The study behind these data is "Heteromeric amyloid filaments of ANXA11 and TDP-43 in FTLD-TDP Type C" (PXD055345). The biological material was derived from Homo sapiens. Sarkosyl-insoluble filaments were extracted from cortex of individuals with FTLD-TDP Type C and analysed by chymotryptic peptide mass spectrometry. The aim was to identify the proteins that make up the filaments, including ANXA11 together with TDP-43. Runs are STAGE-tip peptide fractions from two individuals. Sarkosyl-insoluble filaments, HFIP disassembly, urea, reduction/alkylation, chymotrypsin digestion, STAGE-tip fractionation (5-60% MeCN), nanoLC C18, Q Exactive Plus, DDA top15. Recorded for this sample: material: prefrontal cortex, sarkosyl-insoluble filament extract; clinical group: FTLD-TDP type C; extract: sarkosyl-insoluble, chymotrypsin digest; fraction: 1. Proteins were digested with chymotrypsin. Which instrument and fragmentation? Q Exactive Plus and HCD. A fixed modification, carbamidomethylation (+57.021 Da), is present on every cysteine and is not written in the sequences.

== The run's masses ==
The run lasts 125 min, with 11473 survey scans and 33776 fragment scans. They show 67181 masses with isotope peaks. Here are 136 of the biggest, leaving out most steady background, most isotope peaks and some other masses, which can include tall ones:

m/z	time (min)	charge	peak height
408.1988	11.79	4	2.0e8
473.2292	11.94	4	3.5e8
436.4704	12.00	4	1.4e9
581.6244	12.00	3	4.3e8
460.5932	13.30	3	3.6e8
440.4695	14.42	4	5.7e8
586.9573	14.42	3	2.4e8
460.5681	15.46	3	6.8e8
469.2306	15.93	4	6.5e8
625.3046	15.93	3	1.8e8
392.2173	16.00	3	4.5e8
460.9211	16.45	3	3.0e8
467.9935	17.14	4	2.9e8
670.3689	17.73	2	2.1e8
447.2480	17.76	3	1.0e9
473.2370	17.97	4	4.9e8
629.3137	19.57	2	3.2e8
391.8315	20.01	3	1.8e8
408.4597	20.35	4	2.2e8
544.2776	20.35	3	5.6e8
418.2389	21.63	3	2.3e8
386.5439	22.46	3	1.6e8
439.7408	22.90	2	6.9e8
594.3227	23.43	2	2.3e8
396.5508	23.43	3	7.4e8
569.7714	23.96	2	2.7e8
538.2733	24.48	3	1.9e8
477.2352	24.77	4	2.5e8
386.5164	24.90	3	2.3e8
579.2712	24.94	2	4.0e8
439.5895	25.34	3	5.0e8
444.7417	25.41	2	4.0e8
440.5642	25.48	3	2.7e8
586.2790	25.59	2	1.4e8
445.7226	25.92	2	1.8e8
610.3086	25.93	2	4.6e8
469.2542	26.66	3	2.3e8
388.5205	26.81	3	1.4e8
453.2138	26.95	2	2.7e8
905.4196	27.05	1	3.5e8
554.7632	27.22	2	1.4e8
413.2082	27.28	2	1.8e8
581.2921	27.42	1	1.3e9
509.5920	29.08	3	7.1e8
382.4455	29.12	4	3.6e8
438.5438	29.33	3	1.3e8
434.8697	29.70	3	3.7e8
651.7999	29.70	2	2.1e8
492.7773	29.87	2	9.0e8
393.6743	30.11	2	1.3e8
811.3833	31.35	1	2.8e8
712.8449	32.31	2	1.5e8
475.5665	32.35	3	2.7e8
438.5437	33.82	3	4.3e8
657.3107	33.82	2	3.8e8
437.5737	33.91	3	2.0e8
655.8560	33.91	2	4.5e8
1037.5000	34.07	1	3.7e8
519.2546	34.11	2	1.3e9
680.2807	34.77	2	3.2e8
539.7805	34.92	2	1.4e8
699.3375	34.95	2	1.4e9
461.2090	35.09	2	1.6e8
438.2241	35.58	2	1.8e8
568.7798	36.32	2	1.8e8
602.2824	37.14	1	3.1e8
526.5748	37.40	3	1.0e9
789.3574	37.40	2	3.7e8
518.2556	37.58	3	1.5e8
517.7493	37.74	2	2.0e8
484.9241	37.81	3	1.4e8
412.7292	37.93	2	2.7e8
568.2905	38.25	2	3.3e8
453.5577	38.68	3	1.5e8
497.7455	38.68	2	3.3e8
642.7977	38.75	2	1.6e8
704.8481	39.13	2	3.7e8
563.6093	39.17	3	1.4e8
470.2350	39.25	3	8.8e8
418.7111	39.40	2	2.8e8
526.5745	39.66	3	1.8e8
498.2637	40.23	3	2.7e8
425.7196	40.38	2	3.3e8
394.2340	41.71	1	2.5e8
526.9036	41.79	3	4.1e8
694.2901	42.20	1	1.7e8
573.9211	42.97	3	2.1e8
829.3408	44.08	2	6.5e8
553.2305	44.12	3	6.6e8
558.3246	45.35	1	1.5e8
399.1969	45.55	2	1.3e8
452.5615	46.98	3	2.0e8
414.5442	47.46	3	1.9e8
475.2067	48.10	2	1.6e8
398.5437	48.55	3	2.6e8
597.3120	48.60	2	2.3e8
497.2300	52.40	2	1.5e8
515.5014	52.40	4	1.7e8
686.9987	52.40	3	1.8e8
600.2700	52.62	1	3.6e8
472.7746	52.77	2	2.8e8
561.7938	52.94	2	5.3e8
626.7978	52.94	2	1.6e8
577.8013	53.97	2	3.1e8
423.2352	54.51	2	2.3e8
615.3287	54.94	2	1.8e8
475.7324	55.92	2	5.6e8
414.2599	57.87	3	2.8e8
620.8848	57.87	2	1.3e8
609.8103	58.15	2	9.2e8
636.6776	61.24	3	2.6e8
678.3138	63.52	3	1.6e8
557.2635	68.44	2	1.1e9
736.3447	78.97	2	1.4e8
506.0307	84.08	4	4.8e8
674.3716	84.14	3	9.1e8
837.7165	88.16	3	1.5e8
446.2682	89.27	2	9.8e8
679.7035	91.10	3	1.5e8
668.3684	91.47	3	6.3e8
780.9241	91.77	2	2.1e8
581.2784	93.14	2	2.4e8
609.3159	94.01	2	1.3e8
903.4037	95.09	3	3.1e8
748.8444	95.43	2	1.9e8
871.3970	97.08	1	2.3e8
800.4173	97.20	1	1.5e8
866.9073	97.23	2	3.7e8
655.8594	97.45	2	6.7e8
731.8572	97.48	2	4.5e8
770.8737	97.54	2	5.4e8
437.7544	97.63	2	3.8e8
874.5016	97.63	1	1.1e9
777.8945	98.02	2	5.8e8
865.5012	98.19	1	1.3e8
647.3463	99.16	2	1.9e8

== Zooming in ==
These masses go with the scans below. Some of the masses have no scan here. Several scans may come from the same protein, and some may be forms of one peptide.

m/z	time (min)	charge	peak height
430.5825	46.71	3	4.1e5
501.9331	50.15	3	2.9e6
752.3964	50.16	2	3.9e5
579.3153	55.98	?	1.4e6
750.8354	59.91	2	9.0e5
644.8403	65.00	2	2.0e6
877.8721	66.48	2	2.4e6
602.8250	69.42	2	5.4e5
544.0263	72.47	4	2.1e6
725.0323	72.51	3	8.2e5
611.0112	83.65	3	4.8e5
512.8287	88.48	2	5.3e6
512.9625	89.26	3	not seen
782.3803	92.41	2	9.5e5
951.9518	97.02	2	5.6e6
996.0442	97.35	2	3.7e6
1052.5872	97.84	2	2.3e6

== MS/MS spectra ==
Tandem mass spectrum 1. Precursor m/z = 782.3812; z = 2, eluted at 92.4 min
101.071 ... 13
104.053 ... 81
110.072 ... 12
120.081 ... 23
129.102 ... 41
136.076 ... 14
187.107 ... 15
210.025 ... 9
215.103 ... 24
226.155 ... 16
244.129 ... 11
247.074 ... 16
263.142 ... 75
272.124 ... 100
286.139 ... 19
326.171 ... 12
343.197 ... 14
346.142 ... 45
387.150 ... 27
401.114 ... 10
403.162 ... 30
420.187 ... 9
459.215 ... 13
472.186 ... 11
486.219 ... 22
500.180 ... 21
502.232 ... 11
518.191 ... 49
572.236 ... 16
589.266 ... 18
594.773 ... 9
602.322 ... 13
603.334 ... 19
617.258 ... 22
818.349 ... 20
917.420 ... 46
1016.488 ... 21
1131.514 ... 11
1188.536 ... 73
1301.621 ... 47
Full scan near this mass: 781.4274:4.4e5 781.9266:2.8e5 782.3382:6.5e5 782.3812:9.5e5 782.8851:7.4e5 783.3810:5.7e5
Fragment assignments:
ion	m/z
imm M	104.053
y2	263.142
int VDG	272.124
int DGL	286.139
b3-NH3	326.171
b3	343.197
b9++	459.215
b12++	594.773
b8	818.349
b9	917.420
b10	1016.488
b11	1131.514
b12	1188.536
b13	1301.621
Top candidate: KVDSGDSEVVDGLML (confidence 99%)

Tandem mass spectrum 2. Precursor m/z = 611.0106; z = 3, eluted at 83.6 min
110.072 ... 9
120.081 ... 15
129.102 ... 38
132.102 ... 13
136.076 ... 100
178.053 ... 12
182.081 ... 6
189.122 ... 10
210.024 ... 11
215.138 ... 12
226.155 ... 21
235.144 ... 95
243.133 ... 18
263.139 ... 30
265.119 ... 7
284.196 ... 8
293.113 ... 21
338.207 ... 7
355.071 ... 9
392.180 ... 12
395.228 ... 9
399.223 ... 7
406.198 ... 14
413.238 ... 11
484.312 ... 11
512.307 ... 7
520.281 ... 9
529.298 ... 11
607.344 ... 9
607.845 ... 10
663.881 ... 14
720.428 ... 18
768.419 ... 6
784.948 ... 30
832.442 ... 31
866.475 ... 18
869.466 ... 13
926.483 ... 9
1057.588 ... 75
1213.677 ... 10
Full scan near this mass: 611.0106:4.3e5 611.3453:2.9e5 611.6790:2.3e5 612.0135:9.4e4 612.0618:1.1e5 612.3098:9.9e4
Fragment assignments:
ion	m/z
y1	132.102
imm Y	136.076
y2	189.122
int EL-CO	215.138
int PK	226.155
a2	235.144
int EL	243.133
b2	263.139
int YE-CO	265.119
int LLG	284.196
int YE	293.113
b3	392.180
int YEL	406.198
int ELLG	413.238
y10++	529.298
y12++	607.344
y12++ 13C	607.845
y13++	663.881
y14++	720.428
y15++	784.948
y8	832.442
y16++	866.475
y10	1057.588
y12	1213.677
Top candidate: VYELLGVPKPKESTTGL (confidence 99%)

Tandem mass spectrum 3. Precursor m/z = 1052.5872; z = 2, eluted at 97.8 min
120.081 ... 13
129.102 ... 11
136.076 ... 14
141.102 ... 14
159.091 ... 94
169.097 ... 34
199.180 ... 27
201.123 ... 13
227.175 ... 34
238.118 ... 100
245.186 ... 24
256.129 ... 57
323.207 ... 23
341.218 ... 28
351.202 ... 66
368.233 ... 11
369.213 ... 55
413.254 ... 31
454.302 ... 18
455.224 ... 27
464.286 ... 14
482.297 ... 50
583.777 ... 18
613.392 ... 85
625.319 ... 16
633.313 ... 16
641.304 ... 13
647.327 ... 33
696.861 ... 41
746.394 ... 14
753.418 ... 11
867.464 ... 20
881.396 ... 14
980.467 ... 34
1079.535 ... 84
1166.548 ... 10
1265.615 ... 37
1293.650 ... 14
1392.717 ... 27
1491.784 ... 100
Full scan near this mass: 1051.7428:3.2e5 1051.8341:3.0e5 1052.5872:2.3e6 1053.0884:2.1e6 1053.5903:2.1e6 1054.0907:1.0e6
Fragment assignments:
ion	m/z
int PA-CO	141.102
imm W	159.091
int PA	169.097
a2	199.180
int SI	201.123
b2	227.175
int PAS-H2O	238.118
y2	245.186
int PAS	256.129
int PASI	369.213
b3	413.254
int PDNK	455.224
int PASIL	482.297
y6	613.392
int PAEEVV	625.319
b11++	647.327
b12++	696.861
b13++	746.394
b7	867.464
b11	1293.650
b12	1392.717
b13	1491.784
Top candidate: LIWPDNKPAEEVVPASILL (confidence 90%)

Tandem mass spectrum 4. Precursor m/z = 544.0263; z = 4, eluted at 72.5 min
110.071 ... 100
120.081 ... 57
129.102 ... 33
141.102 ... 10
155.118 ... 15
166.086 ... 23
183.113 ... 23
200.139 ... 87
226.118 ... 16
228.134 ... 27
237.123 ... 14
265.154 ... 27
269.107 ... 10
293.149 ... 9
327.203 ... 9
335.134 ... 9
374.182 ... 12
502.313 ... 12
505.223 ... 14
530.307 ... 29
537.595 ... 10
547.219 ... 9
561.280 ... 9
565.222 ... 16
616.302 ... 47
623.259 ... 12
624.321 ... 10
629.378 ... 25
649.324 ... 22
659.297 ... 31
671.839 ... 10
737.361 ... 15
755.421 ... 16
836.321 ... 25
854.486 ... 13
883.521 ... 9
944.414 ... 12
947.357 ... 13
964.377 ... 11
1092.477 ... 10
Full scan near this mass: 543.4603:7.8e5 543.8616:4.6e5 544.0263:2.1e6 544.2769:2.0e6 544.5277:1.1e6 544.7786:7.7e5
Fragment assignments:
ion	m/z
imm H	110.071
imm F	120.081
y1	166.086
a2	200.139
int PQ	226.118
b2	228.134
y2	237.123
int MH	269.107
b3	327.203
y3	374.182
y4	505.223
int PRYI	530.307
y15+++	616.302
y16+++	649.324
y11++	659.297
int PRYIPQ	755.421
y7	836.321
y8-NH3	947.357
y8	964.377
y9	1092.477
Top candidate: NLVPRYIPQKQSEDMHAF (confidence 99%)

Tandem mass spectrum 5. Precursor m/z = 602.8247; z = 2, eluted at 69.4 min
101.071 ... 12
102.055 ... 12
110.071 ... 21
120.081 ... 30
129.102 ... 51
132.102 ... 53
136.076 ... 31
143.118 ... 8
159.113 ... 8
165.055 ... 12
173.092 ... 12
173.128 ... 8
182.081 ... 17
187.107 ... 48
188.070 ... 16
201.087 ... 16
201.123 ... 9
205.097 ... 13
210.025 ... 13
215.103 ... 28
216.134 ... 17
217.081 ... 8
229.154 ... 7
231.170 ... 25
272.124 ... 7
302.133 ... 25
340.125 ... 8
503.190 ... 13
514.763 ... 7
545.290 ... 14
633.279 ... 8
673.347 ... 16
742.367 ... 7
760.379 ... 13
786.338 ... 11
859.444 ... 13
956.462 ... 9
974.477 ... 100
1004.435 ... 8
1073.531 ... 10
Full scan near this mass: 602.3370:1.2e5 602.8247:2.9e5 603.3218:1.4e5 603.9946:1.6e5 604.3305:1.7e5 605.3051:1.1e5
Fragment assignments:
ion	m/z
imm Q	101.071
imm E	102.055
y1	132.102
b2	216.134
y2	231.170
int SVD	302.133
b5	545.290
b6	673.347
b7-H2O	742.367
b7	760.379
b8	859.444
b9-H2O	956.462
b9	974.477
b10	1073.531
Top candidate: SKESLQSVDVL (confidence 99%)

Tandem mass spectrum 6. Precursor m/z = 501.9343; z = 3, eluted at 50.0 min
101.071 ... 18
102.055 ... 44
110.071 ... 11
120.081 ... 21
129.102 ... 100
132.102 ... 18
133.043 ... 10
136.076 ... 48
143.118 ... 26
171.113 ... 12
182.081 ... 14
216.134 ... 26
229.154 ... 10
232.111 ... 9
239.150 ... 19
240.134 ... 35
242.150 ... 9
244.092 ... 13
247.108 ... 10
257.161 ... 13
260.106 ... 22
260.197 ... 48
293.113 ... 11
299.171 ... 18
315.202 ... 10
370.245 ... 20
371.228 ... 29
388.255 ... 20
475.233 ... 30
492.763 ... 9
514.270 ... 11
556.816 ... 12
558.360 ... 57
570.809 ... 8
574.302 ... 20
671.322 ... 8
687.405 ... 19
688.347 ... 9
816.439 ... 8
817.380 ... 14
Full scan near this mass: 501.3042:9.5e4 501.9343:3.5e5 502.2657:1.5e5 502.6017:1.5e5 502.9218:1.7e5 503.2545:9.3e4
Fragment assignments:
ion	m/z
imm Q	101.071
imm E	102.055
y1	132.102
imm C(cam)	133.043
b2	216.134
y2	260.197
int GIQ	299.171
b3	315.202
y3-H2O	370.245
y3-NH3	371.228
y3	388.255
b4	475.233
y5	558.360
b5	574.302
b6-NH3	671.322
y6	687.405
b6	688.347
y7	816.439
b7	817.380
Top candidate: SKVCVNEEGIQKL (confidence 99%)

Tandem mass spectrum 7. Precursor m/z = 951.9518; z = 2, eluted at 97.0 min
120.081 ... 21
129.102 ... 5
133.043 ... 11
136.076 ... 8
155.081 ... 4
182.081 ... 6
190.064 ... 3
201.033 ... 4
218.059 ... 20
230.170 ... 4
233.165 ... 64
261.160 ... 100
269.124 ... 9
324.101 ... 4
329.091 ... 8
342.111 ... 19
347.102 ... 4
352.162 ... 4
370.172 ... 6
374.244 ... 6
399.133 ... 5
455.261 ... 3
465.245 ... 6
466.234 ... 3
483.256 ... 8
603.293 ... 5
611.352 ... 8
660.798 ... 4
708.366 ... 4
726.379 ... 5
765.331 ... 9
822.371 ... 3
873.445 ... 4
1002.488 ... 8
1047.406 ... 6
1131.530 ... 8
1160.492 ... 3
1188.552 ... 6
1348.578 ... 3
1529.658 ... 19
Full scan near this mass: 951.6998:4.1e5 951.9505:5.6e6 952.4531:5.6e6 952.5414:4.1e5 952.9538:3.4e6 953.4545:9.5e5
Fragment assignments:
ion	m/z
imm F	120.081
imm C(cam)	133.043
imm Y	136.076
int PG	155.081
y1	182.081
int GC-CO	190.064
int GC	218.059
a2	233.165
b2	261.160
int PGN	269.124
y2-H2O	324.101
int EGC-H2O	329.091
y2	342.111
int EGC	347.102
int PGNT	370.172
b3	374.244
y3	399.133
int PGNTL	483.256
int PGNTLK	611.352
b7-NH3	726.379
y13++	765.331
y8	1047.406
y9	1160.492
y13	1529.658
Top candidate: IFLPGNTLKDFEEGCY (confidence 90%)

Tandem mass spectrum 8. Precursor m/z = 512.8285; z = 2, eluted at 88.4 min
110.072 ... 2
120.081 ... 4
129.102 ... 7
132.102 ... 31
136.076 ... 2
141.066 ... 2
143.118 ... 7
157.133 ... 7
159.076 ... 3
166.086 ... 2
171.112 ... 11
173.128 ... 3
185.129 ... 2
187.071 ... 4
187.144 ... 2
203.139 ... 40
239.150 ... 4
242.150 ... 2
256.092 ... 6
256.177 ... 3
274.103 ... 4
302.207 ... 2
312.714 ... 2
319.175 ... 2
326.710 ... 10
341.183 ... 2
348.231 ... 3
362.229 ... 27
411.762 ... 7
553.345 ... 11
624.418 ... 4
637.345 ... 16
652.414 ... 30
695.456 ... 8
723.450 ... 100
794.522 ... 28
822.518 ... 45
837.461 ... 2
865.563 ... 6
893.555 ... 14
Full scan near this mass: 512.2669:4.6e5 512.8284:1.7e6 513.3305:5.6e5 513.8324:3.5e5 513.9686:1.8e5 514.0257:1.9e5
Fragment assignments:
ion	m/z
y1	132.102
int VA-CO	143.118
int VA	171.112
y2-H2O	185.129
y2	203.139
b2-NH3	239.150
int AVA	242.150
b2	256.177
y3	302.207
b6++	326.710
b7++	362.229
b8++	411.762
b5	553.345
a6	624.418
b6	652.414
a7	695.456
b7	723.450
a8	794.522
b8	822.518
a9	865.563
b9	893.555
Top candidate: VRPSLVAVAL (confidence 95%)

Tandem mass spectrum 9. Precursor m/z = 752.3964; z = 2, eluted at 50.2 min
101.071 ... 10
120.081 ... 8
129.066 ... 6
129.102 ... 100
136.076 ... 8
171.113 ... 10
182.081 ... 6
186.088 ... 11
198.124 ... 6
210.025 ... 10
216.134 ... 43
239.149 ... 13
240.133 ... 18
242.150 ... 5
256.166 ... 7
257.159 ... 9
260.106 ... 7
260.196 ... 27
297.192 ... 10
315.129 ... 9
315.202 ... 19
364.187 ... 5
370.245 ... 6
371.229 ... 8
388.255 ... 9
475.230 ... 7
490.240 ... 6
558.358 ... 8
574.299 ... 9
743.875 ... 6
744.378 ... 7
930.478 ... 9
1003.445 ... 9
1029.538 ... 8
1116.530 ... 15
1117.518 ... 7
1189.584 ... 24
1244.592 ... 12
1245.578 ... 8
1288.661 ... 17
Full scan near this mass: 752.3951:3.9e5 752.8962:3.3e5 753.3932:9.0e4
The same neutral mass as scan 6, in a different charge state and at about the same time. Recurring here: scan 6's b2, b3, b4, b5, y2, y3 and y5.
Fragment assignments:
ion	m/z
imm Q	101.071
int GI	171.113
b2-H2O	198.124
b2	216.134
int IQ	242.150
int QK	257.159
int VC	260.106
y2	260.196
b3-H2O	297.192
b3	315.202
y3-H2O	370.245
y3-NH3	371.229
y3	388.255
b4	475.230
y5	558.358
b5	574.299
precursor-NH3++	743.875
precursor-NH3++ 13C	744.378
y8	930.478
b9	1003.445
y9	1029.538
b10	1116.530
y10	1189.584
b11	1244.592
y11	1288.661
Top candidate: SKVCVNEEGIQKL (confidence 99%)

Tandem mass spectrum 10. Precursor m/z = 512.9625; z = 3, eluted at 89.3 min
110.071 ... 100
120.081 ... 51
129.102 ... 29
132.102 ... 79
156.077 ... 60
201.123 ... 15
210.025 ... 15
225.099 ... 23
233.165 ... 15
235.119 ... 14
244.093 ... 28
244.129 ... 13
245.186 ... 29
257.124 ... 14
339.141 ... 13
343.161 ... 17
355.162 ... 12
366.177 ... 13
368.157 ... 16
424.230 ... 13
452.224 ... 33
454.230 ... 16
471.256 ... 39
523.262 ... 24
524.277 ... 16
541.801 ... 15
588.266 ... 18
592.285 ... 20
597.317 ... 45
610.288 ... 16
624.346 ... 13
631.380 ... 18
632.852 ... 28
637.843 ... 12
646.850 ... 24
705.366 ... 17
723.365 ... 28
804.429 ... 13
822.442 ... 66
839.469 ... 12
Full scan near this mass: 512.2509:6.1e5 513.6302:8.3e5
Fragment assignments:
ion	m/z
imm H	110.071
y1	132.102
int SL	201.123
b2	225.099
int DQ	244.093
int KD	244.129
y2	245.186
b3	339.141
int DQV	343.161
a4	424.230
b4	452.224
int VKDQ	471.256
b5	523.262
b10-H2O++	524.277
b6-H2O	592.285
b11++	597.317
b6	610.288
b12-H2O++	637.843
b12++	646.850
b7-H2O	705.366
b8-H2O	804.429
b8	822.442
Top candidate: HSNIASLVKDQVIL (confidence 99%)

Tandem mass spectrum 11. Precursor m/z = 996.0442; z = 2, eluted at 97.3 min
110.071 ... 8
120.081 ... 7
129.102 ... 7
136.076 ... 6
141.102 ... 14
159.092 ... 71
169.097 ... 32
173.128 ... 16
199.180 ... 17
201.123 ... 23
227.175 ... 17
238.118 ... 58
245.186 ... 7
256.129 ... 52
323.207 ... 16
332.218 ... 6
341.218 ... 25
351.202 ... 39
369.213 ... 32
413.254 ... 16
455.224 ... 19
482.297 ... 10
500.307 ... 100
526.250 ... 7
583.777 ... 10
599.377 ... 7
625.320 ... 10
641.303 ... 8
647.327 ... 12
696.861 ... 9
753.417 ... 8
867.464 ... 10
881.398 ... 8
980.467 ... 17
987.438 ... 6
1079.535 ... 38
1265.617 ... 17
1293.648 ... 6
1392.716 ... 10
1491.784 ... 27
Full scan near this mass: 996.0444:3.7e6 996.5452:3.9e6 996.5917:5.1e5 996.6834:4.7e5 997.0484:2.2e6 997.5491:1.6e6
Compared with scan 3, the neutral mass is about 113.09 Da lighter. The peaks in common include that scan's b3, b7, b11, b11++, b12, b12++, b13 and y2. Moved by the same mass: scan 3's y6 to 500.307 (y5 here).
Fragment assignments:
ion	m/z
int PA-CO	141.102
imm W	159.092
int PA	169.097
int SI-CO	173.128
a2	199.180
int SI	201.123
b2	227.175
int PAS-H2O	238.118
y2	245.186
int PAS	256.129
y3	332.218
int PASI	369.213
b3	413.254
int PDNK	455.224
y5-H2O	482.297
y5	500.307
int PAEEV	526.250
y6	599.377
int PAEEVV	625.320
b11++	647.327
b12++	696.861
b7	867.464
b11	1293.648
b12	1392.716
b13	1491.784
Top candidate: LIWPDNKPAEEVVPASIL (confidence 90%)

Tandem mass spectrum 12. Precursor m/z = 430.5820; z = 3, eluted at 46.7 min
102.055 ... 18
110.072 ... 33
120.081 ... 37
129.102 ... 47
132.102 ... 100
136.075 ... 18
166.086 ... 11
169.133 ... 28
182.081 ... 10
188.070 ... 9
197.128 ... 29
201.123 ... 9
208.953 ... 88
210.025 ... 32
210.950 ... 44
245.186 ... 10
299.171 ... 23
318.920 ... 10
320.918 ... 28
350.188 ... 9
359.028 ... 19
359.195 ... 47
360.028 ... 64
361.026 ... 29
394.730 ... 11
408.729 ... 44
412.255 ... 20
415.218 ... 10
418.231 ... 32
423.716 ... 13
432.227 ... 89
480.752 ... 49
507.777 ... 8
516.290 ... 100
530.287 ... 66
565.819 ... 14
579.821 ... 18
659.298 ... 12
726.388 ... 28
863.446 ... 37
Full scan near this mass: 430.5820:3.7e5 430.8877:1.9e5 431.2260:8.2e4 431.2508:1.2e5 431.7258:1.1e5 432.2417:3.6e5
Fragment assignments:
ion	m/z
imm E	102.055
imm H	110.072
y1	132.102
b7-NH3++	423.716
b7++	432.227
b8++	480.752
b9++	530.287
b10++	579.821
b6	726.388
b7	863.446
Top candidate: QRAIQEHPVVL (confidence 99%)

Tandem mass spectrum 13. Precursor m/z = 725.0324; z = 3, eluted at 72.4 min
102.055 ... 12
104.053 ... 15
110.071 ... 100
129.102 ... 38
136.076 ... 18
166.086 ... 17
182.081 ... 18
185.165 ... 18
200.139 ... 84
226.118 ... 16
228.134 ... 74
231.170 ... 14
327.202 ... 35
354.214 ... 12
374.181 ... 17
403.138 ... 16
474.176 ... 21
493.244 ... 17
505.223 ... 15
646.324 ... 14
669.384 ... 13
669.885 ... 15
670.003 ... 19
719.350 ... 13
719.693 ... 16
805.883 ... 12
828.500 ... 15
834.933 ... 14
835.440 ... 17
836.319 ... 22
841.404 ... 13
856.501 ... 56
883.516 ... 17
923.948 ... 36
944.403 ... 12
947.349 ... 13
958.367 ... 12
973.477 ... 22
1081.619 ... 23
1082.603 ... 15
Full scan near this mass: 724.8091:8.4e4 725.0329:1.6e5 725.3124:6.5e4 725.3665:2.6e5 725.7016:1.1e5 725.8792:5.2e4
Same neutral mass as scan 4, in a different charge state and at about the same time. Recurring here: that scan's b2, b3, y1, y3, y4 and y7.
Fragment assignments:
ion	m/z
imm E	102.055
imm M	104.053
imm H	110.071
imm Y	136.076
y1	166.086
a2	200.139
int PQ	226.118
b2	228.134
b3	327.202
int PQK	354.214
y3	374.181
y8-NH3++	474.176
y4	505.223
b11++	669.384
b11++ 13C	669.885
precursor-NH3+++	719.350
b14++	834.933
b14++ 13C	835.440
y7	836.319
b7	856.501
y15++	923.948
y8-NH3	947.349
y16++	973.477
b9	1081.619
Top candidate: NLVPRYIPQKQSEDMHAF (confidence 90%)

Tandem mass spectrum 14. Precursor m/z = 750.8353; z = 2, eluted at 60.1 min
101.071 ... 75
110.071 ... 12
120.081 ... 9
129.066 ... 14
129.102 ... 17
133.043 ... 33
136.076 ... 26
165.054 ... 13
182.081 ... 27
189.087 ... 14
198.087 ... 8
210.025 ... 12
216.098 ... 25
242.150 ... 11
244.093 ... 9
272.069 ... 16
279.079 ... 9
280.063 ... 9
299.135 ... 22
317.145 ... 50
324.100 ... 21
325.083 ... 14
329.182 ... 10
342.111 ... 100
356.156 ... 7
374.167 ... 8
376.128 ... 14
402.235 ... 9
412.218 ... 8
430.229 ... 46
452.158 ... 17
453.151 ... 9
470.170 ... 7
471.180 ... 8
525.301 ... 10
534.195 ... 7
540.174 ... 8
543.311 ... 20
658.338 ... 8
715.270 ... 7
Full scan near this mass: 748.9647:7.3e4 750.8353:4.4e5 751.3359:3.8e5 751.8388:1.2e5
Fragment assignments:
ion	m/z
imm Q	101.071
imm C(cam)	133.043
imm Y	136.076
y1	182.081
b2	189.087
int SQ-H2O	198.087
int SQ	216.098
int QL	242.150
int DQ	244.093
b3-H2O	299.135
b3	317.145
y2-H2O	324.100
int SQL	329.182
y2	342.111
int QGTS	374.167
int SQC	376.128
a4	402.235
b4-H2O	412.218
b4	430.229
y3-H2O	452.158
y3	470.170
b5-H2O	525.301
y4-NH3	540.174
b5	543.311
b6	658.338
y6	715.270
Top candidate: TSQLLDQGTSQCY (confidence 99%)

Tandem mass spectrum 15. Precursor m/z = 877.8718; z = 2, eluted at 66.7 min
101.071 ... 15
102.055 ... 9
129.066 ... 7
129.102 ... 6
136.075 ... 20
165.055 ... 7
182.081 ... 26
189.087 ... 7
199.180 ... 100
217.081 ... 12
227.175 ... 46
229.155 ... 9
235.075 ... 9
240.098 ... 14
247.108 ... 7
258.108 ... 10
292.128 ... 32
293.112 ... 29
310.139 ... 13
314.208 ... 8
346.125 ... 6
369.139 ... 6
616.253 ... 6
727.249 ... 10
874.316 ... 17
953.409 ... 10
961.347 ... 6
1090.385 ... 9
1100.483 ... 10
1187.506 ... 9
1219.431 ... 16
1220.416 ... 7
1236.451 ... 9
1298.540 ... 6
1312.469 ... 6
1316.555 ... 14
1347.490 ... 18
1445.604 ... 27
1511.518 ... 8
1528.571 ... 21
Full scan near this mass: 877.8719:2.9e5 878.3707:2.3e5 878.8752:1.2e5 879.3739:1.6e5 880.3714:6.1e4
Fragment assignments:
ion	m/z
imm Q	101.071
imm E	102.055
imm Y	136.075
y1	182.081
int SE-CO	189.087
a2	199.180
int SE	217.081
b2	227.175
int EQ-H2O	240.098
int EQ	258.108
y2-H2O	292.128
y2-NH3	293.112
y2	310.139
b3	314.208
int SEE	346.125
b8	953.409
b9	1100.483
b10	1187.506
b11-H2O	1298.540
b11	1316.555
b12	1445.604
y12-NH3	1511.518
y12	1528.571
Top candidate: LLSEEEDHFSEEQY (confidence 99%)

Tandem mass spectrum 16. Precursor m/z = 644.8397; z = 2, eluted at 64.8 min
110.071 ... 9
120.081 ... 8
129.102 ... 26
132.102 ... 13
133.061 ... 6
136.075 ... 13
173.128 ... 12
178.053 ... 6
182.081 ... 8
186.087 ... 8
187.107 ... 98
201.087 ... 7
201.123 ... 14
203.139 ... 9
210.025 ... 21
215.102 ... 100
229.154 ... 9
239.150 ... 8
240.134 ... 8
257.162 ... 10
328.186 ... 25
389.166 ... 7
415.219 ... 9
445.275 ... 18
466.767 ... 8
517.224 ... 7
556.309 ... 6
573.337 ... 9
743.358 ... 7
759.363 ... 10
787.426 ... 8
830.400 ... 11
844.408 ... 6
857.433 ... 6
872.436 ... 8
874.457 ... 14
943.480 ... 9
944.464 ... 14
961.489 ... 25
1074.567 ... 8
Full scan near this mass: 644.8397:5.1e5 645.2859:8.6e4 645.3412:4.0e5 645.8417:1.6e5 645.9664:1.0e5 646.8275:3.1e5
Fragment assignments:
ion	m/z
y1	132.102
int LS-CO	173.128
int NA	186.087
a2	187.107
int LS	201.123
y2	203.139
b2	215.102
int QK	257.162
b3	328.186
int SSDV	389.166
b4	415.219
y4	445.275
y5-NH3	556.309
y5	573.337
y7	787.426
b8	844.408
y8-NH3	857.433
y8	874.457
y9-H2O	943.480
y9-NH3	944.464
y9	961.489
y10	1074.567
Top candidate: DVLSSDVQKNAL (confidence 99%)

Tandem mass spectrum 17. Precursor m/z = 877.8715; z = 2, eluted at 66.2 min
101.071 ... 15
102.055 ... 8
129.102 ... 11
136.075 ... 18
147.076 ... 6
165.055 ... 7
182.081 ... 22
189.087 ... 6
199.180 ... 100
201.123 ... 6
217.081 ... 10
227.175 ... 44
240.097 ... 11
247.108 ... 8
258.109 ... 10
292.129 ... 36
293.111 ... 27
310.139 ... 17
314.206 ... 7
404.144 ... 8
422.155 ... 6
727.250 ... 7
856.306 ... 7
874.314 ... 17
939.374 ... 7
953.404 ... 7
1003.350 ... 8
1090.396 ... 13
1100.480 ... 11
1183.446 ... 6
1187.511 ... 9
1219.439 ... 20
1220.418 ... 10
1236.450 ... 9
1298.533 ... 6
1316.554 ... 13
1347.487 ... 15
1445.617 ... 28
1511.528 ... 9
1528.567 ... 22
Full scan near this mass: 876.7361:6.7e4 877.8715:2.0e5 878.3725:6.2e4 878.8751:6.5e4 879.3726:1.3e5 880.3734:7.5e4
Same precursor as scan 15. Recurring here: that scan's b8, b9, b10, b11, b12, y1, y2 and y12.
Fragment assignments:
ion	m/z
imm Q	101.071
imm E	102.055
imm Y	136.075
y1	182.081
int SE-CO	189.087
a2	199.180
int LS	201.123
int SE	217.081
b2	227.175
int EQ-H2O	240.097
int EQ	258.109
y2-H2O	292.129
y2-NH3	293.111
y2	310.139
b3	314.206
y3-NH3	422.155
y7	939.374
b8	953.404
b9	1100.480
y9	1183.446
b10	1187.511
b11-H2O	1298.533
b11	1316.554
b12	1445.617
y12-NH3	1511.528
y12	1528.567
Top candidate: LLSEEEDHFSEEQY (confidence 99%)

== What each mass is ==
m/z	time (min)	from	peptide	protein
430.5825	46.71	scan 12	QRAIQEHPVVL	GNPAT
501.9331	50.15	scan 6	SKVCVNEEGIQKL	GNPAT
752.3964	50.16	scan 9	SKVCVNEEGIQKL	GNPAT
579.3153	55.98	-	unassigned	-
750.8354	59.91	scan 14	TSQLLDQGTSQCY	GNPAT
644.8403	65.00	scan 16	DVLSSDVQKNAL	GNPAT
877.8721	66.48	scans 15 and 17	LLSEEEDHFSEEQY	GNPAT
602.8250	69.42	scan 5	SKESLQSVDVL	GNPAT
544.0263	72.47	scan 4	NLVPRYIPQKQSEDMHAF	GNPAT
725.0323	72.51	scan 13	NLVPRYIPQKQSEDMHAF	GNPAT
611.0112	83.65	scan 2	VYELLGVPKPKESTTGL	GNPAT
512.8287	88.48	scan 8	VRPSLVAVAL	GNPAT
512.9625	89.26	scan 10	HSNIASLVKDQVIL	GNPAT
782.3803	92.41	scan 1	KVDSGDSEVVDGLML	GNPAT
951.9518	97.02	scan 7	IFLPGNTLKDFEEGCY	GNPAT
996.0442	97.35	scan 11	LIWPDNKPAEEVVPASIL	GNPAT
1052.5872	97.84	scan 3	LIWPDNKPAEEVVPASILL	GNPAT

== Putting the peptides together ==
- Scans 1, 2, 3, 4, 5, 6, 7, 8, 9, 10, 11, 12, 13, 14, 15, 16 and 17: 14 peptides of Dihydroxyacetone phosphate acyltransferase (GNPAT, O15228). These scans cover residues 89-99, 135-158, 294-310, 348-365, 423-470, 490-499, 526-541, 587-600 and 608-632 of its 680 residues.